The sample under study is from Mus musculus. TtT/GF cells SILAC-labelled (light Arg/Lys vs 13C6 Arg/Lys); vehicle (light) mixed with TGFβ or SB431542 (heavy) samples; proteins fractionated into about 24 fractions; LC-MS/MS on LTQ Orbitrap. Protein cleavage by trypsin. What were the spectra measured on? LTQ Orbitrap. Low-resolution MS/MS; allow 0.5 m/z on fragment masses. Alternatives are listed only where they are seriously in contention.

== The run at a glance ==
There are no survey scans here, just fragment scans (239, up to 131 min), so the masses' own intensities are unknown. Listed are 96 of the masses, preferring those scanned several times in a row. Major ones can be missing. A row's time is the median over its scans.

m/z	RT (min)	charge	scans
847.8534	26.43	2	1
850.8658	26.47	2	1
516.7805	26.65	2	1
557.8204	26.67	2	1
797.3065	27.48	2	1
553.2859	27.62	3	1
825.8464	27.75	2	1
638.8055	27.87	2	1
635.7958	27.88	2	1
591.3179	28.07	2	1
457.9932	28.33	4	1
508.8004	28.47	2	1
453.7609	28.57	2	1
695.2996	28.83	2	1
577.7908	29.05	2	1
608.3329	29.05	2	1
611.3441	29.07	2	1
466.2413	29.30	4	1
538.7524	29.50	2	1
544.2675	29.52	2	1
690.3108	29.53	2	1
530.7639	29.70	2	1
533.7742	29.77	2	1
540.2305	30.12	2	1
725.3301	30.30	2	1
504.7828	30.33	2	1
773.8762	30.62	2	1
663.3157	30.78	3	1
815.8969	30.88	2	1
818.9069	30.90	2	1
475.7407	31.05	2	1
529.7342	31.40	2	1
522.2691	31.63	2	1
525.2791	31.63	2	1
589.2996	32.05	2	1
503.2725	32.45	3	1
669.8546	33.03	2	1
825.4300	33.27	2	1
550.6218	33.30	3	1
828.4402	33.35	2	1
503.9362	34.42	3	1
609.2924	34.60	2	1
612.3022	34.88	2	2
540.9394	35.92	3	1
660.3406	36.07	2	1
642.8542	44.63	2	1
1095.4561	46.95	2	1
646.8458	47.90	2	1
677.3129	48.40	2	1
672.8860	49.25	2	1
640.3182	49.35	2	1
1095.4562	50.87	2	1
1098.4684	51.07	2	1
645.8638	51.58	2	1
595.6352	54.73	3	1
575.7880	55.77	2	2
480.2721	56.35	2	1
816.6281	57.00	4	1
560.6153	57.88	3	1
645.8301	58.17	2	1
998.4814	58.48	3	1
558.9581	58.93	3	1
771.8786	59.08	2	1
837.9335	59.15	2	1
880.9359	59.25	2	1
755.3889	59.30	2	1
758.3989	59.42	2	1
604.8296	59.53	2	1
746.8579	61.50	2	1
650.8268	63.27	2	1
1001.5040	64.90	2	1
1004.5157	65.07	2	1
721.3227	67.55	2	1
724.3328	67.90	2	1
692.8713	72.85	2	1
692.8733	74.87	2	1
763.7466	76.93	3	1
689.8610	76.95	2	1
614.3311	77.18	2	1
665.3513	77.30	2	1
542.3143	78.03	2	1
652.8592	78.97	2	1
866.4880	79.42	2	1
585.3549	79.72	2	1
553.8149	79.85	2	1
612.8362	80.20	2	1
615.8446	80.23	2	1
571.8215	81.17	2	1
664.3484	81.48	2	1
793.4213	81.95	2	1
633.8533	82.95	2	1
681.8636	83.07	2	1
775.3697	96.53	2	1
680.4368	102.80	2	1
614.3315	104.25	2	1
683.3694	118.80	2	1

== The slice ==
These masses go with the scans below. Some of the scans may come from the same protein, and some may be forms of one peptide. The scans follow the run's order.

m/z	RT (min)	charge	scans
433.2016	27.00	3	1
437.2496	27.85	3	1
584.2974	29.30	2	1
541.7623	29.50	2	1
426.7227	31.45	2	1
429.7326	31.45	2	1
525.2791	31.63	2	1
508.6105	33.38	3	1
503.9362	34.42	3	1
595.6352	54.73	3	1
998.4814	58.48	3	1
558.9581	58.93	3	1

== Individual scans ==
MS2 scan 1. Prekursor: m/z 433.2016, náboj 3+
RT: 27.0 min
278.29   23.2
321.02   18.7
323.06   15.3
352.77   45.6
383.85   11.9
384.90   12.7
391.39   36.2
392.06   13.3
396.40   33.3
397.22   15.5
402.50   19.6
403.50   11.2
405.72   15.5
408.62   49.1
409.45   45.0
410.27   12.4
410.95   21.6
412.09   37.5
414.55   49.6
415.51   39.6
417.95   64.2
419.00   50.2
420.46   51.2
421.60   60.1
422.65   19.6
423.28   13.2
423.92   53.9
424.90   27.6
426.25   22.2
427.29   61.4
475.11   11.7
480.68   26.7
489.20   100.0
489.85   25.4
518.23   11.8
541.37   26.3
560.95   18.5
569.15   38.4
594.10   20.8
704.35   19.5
Peak assignments: y2 = 278.29; b2 = 321.02; y5 2+ = 352.77; y3 = 412.09; parent-H2O 3+ = 427.29; y7 2+ = 489.20; y4 = 541.37; y8 2+ = 569.15; b4 = 594.10; y5 = 704.35
Sequences that fit:
* C[+57.0215]C[+57.0215]C[+57.0215]IYEK[+6.0201]PR[+6.0201] (high)

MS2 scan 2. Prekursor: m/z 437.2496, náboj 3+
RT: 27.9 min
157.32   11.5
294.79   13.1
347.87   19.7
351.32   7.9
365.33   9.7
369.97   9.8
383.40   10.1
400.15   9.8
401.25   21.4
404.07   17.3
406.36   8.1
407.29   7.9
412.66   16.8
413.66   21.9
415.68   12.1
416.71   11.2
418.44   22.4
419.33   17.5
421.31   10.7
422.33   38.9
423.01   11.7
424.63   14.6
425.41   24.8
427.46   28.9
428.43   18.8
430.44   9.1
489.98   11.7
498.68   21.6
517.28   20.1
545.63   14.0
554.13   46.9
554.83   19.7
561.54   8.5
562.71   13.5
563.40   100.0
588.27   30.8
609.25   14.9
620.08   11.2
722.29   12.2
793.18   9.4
Peak assignments: y5 2+ = 294.79; y6 2+ = 351.32; y3 = 404.07; y8 2+ = 430.44; y9 2+ = 498.68; y4 = 517.28; y10-H2O 2+ = 554.13; y10 2+ = 563.40; y5 = 588.27; b6 = 609.25; y11 2+ = 620.08; b7 = 722.29
Sequences that fit:
* ALEHSALAINHK[+6.0201] (high)

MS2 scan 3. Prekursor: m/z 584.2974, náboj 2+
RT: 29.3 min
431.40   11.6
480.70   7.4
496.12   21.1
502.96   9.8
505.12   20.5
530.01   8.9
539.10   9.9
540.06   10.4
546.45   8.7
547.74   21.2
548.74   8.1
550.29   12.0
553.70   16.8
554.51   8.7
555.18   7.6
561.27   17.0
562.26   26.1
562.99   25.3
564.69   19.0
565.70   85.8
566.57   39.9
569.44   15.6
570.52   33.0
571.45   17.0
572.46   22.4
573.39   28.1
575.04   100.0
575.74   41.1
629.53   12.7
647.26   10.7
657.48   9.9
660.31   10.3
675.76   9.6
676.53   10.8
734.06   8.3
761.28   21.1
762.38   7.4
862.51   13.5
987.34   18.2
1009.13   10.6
Peak assignments: parent-H2O 2+ = 575.04; y5 = 647.26; y6 = 761.28; y6 iso1 = 762.38; y7 = 862.51; b9 = 987.34
Sequences that fit:
* ASFTNSELHR[+6.0201] (high)

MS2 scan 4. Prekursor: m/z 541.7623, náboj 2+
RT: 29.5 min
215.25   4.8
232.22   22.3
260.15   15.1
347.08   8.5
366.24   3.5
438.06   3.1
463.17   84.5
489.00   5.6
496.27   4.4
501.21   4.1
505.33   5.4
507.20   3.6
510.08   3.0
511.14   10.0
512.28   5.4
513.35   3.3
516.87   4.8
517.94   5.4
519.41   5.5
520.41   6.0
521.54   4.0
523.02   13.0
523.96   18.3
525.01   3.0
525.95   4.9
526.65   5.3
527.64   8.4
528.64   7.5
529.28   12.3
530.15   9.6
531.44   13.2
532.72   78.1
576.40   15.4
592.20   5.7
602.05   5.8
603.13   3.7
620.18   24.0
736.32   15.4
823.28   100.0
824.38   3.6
Peak assignments: y4 2+ = 232.22; b2 = 260.15; b3 = 347.08; y3 = 366.24; y4 = 463.17; b4-H2O = 489.00; b4 = 507.20; parent-H2O 2+ = 532.72; y5 = 576.40; a5 = 592.20; b5 = 620.18; y6 = 736.32; y7 = 823.28; y7 iso1 = 824.38
Sequences that fit:
* C[+57.0215]VSC[+57.0215]LPGQR[+6.0201] (high)

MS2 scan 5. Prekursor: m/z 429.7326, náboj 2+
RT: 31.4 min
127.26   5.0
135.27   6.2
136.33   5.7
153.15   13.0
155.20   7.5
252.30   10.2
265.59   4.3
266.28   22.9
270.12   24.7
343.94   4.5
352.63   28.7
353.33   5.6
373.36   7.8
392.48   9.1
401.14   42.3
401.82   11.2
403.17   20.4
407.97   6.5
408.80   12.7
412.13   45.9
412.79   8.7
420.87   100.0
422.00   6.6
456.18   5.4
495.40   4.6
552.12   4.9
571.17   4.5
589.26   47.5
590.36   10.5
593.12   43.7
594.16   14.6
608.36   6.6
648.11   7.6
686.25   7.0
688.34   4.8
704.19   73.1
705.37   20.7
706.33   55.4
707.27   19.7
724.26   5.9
Peak assignments: a2 = 127.26; y1 = 153.15; b2 = 155.20; y2 = 266.28; b3 = 270.12; y5 2+ = 352.63; y6 2+ = 401.14; y3 = 403.17; parent-H2O 2+ = 420.87; b4 = 456.18; y4 = 589.26; y4 iso1 = 590.36; b5 = 593.12; b5 iso1 = 594.16; y5-H2O = 686.25; b6-H2O = 688.34; y5 = 704.19; y5 iso1 = 705.37; b6 = 706.33; b6 iso1 = 707.27
Sequences that fit:
* GPDWHLK[+6.0201] (high)

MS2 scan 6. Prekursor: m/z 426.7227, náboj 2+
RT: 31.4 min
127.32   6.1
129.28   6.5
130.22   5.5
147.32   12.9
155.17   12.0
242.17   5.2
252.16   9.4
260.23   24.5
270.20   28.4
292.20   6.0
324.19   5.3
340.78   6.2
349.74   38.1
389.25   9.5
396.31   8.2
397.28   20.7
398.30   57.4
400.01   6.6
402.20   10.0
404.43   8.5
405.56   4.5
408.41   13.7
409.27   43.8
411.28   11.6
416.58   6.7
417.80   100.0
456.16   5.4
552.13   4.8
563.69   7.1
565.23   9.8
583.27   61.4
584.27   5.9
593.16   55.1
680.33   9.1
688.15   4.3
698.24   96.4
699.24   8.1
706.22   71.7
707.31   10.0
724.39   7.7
Compared with scan 5, this peptide measures about 6.02 Da lighter. Shared peaks include that scan's b2, b3, b4, b5 and b6. Shifted by that mass: scan 5's y1 to 147.32, y2 to 260.23, y3 to 397.28, y4 to 583.27, y5 to 698.24.
Peak assignments: y1 = 147.32; b2 = 155.17; b3-H2O = 252.16; y2 = 260.23; b3 = 270.20; y4 2+ = 292.20; y5 2+ = 349.74; y6-H2O 2+ = 389.25; y3 = 397.28; y6 2+ = 398.30; parent-H2O 2+ = 417.80; b4 = 456.16; a5 or y4-H2O = 565.23; y4 = 583.27; y4 iso1 = 584.27; b5 = 593.16; y5-H2O = 680.33; y5 = 698.24; y5 iso1 = 699.24; b6 = 706.22; b6 iso1 = 707.31
Sequences that fit:
* GPDWHLK (high)

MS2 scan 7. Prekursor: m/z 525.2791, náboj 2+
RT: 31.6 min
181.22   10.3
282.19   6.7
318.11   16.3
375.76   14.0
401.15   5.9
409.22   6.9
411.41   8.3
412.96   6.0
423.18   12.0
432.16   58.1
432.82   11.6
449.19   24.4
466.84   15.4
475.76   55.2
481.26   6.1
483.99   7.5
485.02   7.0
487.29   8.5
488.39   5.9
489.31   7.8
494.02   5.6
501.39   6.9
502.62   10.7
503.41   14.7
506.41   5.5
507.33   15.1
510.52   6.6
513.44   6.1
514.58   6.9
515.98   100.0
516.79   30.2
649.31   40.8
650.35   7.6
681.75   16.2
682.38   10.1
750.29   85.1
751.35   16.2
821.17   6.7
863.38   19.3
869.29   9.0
Peak assignments: y1 = 181.22; b3-H2O = 282.19; y2 = 318.11; y6 2+ = 375.76; b4 = 401.15; y7-H2O 2+ = 423.18; y7 2+ or y3-NH3 = 432.16; y3 = 449.19; y8-H2O 2+ = 466.84; y8 2+ = 475.76; parent-H2O 2+ = 515.98; y5 = 649.31; y5 iso1 = 650.35; y6 = 750.29; y6 iso1 = 751.35; y7 = 863.38; b8 = 869.29
Sequences that fit:
* VSITEAMHR[+6.0201] (high)

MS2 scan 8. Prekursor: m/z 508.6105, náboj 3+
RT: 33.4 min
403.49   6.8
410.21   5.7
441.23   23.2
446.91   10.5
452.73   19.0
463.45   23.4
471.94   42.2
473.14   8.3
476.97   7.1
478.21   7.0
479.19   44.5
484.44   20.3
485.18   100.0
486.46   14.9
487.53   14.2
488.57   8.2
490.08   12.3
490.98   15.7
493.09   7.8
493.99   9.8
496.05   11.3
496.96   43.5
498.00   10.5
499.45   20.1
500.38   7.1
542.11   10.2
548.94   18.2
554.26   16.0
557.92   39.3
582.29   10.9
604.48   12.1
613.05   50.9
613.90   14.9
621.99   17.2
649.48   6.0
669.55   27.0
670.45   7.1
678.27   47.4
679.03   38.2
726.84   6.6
Peak assignments: y6 2+ = 403.49; b4 = 410.21; y3 = 441.23; y7 2+ = 471.94; y12 3+ = 485.18; y4 = 554.26; y9 2+ = 557.92; b6 = 582.29; y10 2+ = 621.99; y11 2+ = 678.27; y12 2+ = 726.84
Sequences that fit:
* APLQGDHNHLFIR[+6.0201] (high)

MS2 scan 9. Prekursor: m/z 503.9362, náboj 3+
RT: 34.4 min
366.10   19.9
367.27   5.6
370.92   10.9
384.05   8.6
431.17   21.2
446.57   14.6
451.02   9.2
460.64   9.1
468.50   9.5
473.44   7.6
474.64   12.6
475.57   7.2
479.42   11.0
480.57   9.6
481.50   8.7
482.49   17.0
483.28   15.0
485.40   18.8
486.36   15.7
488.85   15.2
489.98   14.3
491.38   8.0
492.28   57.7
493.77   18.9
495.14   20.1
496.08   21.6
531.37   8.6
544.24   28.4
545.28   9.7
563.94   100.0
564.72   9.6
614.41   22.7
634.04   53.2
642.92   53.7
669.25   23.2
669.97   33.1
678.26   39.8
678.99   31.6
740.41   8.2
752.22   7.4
Peak assignments: b5-H2O = 366.10; b5-H2O iso1 = 367.27; b5 = 384.05; y3 = 431.17; y7 2+ = 451.02; y4 = 544.24; y4 iso1 = 545.28; y9 2+ = 563.94; y10 2+ = 614.41; y11 2+ = 642.92; y12 2+ = 678.26; y6 = 740.41; b8-H2O = 752.22
Sequences that fit:
* GPAGTPEC[+57.0215]PVLIHR[+6.0201] (high)

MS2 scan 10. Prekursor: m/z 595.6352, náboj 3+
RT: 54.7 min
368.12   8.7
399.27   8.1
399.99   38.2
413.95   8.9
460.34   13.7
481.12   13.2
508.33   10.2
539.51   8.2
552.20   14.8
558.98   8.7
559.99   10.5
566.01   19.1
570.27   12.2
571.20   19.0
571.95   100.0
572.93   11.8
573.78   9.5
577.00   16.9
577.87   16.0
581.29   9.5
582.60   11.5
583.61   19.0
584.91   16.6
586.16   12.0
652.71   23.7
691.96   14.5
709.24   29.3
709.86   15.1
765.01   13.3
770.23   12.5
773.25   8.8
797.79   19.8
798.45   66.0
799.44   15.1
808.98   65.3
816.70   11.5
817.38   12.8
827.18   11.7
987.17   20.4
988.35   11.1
Peak assignments: b4 = 368.12; y7 2+ = 399.99; y4 = 460.34; b5 = 481.12; y9 2+ = 508.33; y5-H2O = 570.27; y5-NH3 = 571.20; y15 3+ = 571.95; y11 2+ = 652.71; b13 2+ = 691.96; y12 2+ = 709.24; b7 = 770.23; y13 2+ = 773.25; y7 = 798.45; y7 iso1 = 799.44; y14 2+ = 808.98; b15 2+ = 816.70; b8 = 827.18; b9 = 987.17; b9 iso1 = 988.35
Sequences that fit:
* APAQLC[+57.0215]EGC[+57.0215]PLQGLHK[+6.0201] (high)

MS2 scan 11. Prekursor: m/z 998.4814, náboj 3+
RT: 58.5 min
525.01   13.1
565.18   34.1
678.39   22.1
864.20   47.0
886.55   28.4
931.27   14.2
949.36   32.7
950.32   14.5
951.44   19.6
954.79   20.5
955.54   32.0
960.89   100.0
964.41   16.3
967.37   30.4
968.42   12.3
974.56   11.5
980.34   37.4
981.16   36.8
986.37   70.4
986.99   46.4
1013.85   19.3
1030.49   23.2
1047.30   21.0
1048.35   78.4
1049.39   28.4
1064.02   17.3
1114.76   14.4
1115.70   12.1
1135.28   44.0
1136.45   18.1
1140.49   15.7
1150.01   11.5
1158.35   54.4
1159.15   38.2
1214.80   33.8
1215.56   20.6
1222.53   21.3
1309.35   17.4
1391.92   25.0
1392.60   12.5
Peak assignments: y5 or b6 = 565.18; b7 = 678.39; y8 = 864.20; b19 2+ or y18 2+ = 886.55; b10-H2O = 949.36; b10-H2O iso1 = 950.32; y9 = 951.44; y30 3+ = 960.89; b21-H2O 2+ = 964.41; b10 = 967.37; b10 iso1 = 968.42; y21 2+ = 1013.85; y10-H2O = 1030.49; y10 = 1048.35; y10 iso1 = 1049.39; y23 2+ = 1114.76; y11 = 1135.28; y11 iso1 = 1136.45; y24 2+ = 1158.35; y25 2+ or b26 2+ = 1214.80; b13 or y12 = 1222.53; y13 or b28 2+ = 1309.35; y29 2+ = 1391.92
Sequences that fit:
* LPGPSLISTTPASSSSSNSSSPSPSDTSSHK[+6.0201] (fairly high)

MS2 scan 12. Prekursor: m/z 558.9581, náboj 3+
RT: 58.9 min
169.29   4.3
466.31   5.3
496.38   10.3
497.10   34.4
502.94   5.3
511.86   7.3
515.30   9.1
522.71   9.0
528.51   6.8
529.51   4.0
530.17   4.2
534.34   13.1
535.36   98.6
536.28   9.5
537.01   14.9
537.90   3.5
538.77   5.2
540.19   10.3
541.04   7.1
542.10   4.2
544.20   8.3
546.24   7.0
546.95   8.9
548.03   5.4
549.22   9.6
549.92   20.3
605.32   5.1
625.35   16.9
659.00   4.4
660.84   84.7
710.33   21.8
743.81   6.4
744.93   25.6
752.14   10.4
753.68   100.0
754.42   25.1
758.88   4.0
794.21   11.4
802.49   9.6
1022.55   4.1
Peak assignments: b2 = 169.29; y4 = 466.31; y14-H2O 3+ = 497.10; y9 2+ = 511.86; y15 3+ = 535.36; b11-H2O 2+ = 538.77; b6 = 540.19; b12 2+ = 605.32; y11 2+ or a7 = 625.35; y12 2+ = 660.84; b8 or y13 2+ = 710.33; y14-H2O 2+ = 744.93; y14 2+ = 753.68; y15 2+ = 802.49; y9 = 1022.55
Sequences that fit:
* APSVANIGSHC[+57.0215]DLSLK[+6.0201] (high)

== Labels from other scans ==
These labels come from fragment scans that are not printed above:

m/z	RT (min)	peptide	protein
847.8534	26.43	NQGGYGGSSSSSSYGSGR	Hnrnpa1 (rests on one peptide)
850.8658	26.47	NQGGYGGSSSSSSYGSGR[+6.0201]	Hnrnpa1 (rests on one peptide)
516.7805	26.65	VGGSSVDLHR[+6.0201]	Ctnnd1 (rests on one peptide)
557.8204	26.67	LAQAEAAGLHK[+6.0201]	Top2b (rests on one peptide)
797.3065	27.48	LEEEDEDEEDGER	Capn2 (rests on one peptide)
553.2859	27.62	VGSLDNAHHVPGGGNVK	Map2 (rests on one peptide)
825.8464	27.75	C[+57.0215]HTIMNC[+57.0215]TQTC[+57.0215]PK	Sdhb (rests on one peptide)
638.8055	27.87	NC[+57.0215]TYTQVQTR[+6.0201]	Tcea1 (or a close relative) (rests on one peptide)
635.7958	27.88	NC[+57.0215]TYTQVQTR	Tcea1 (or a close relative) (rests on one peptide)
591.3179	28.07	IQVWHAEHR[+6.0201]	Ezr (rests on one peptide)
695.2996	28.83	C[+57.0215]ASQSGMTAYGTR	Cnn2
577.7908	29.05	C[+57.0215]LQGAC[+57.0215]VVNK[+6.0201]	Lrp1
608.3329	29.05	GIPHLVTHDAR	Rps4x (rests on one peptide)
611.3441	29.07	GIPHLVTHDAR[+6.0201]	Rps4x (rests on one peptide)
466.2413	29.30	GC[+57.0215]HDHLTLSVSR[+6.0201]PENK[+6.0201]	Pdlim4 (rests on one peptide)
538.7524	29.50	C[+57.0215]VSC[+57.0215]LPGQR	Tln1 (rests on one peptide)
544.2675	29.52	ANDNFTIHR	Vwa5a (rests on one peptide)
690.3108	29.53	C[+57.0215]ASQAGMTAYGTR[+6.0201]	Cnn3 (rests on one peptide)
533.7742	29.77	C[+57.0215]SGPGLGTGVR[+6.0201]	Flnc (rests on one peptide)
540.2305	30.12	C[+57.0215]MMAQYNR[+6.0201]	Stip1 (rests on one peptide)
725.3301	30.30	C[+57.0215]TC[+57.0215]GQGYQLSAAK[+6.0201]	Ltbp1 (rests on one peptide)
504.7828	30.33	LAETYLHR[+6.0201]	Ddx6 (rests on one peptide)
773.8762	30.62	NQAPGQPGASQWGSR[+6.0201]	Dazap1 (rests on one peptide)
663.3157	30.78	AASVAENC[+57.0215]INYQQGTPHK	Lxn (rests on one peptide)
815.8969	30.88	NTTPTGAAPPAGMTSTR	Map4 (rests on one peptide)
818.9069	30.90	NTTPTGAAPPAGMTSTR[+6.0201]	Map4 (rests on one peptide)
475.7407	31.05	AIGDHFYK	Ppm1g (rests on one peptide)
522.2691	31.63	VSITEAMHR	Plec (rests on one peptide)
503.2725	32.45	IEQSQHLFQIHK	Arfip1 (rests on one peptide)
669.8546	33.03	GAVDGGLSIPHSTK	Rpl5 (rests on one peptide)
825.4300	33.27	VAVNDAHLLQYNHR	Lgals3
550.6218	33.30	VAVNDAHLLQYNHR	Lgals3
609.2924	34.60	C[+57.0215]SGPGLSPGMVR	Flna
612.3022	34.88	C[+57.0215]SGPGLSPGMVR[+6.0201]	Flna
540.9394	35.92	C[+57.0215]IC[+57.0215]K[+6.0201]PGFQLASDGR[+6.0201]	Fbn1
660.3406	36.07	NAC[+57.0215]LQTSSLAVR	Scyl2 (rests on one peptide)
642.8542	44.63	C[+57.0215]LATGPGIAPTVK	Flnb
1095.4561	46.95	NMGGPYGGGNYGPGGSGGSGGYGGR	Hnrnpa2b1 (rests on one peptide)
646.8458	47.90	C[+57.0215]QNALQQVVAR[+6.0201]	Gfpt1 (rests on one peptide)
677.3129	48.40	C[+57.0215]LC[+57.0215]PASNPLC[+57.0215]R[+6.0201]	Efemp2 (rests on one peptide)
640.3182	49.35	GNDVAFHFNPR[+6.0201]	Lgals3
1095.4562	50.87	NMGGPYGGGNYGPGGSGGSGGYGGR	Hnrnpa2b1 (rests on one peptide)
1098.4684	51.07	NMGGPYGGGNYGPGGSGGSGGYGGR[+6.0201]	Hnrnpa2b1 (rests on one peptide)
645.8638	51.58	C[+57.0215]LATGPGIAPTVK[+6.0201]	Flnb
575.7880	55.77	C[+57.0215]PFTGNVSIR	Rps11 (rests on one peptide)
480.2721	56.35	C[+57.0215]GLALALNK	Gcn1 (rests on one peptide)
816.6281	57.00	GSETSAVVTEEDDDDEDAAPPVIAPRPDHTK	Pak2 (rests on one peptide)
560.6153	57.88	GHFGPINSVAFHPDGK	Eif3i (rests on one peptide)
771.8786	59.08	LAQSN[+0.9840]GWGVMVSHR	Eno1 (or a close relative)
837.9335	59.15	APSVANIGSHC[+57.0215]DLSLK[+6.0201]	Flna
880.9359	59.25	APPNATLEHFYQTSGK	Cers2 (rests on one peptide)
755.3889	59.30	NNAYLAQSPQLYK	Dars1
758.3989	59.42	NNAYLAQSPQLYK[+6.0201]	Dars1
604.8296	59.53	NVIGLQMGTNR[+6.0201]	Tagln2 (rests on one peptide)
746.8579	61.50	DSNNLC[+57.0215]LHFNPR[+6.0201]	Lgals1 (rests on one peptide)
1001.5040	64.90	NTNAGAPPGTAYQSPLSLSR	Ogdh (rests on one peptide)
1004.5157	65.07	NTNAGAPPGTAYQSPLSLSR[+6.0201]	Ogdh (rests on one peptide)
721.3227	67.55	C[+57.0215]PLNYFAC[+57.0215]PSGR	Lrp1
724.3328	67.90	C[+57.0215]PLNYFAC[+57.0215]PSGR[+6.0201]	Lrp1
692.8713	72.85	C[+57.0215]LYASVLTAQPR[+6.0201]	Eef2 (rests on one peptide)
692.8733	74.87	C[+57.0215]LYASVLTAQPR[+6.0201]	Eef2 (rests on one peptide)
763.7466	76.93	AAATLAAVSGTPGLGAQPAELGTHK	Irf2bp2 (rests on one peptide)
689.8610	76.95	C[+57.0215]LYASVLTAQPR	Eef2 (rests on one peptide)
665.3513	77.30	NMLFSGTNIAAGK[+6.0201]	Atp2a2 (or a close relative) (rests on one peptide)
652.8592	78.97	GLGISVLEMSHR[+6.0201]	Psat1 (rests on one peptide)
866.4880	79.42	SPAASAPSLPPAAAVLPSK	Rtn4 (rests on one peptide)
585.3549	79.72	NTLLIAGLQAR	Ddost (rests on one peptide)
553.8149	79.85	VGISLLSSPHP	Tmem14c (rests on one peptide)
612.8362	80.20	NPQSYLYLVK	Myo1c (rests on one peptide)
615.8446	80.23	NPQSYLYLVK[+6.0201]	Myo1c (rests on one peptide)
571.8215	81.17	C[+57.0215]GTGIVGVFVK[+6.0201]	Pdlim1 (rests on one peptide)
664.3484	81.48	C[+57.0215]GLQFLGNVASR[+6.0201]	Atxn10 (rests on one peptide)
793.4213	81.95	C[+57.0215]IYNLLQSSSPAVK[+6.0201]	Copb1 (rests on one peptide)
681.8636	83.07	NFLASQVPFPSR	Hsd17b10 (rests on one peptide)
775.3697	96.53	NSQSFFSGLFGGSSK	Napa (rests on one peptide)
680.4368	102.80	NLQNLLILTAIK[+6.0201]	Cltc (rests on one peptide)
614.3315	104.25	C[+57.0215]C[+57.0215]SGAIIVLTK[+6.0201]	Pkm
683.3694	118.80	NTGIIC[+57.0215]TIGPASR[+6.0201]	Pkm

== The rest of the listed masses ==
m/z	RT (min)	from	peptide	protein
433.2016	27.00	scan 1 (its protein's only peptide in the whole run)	C[+57.0215]C[+57.0215]C[+57.0215]IYEK[+6.0201]PR[+6.0201]	Ppp1r11 (rests on one peptide)
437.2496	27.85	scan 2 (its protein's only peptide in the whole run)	ALEHSALAINHK[+6.0201]	Ctps1 (or a close relative) (rests on one peptide)
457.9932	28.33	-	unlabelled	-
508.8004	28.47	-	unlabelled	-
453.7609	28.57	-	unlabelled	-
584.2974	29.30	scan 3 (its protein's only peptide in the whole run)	ASFTNSELHR[+6.0201]	Ptpn23 (rests on one peptide)
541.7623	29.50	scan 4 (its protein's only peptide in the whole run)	C[+57.0215]VSC[+57.0215]LPGQR[+6.0201]	Tln1 (rests on one peptide)
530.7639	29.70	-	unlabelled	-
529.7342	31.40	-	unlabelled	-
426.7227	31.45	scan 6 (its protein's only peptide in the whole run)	GPDWHLK	Ahnak (rests on one peptide)
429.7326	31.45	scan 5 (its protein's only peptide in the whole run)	GPDWHLK[+6.0201]	Ahnak (rests on one peptide)
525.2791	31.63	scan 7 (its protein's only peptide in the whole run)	VSITEAMHR[+6.0201]	Plec (rests on one peptide)
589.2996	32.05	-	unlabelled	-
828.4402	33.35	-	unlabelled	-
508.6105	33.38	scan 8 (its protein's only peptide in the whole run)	APLQGDHNHLFIR[+6.0201]	Leo1 (rests on one peptide)
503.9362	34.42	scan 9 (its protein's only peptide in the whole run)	GPAGTPEC[+57.0215]PVLIHR[+6.0201]	Tars2 (rests on one peptide)
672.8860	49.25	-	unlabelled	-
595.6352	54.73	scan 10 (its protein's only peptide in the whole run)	APAQLC[+57.0215]EGC[+57.0215]PLQGLHK[+6.0201]	Tbc1d1 (rests on one peptide)
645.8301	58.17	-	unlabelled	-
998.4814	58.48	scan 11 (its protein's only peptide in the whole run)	LPGPSLISTTPASSSSSNSSSPSPSDTSSHK[+6.0201]	Smtn (rests on one peptide)
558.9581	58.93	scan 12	APSVANIGSHC[+57.0215]DLSLK[+6.0201]	Flna
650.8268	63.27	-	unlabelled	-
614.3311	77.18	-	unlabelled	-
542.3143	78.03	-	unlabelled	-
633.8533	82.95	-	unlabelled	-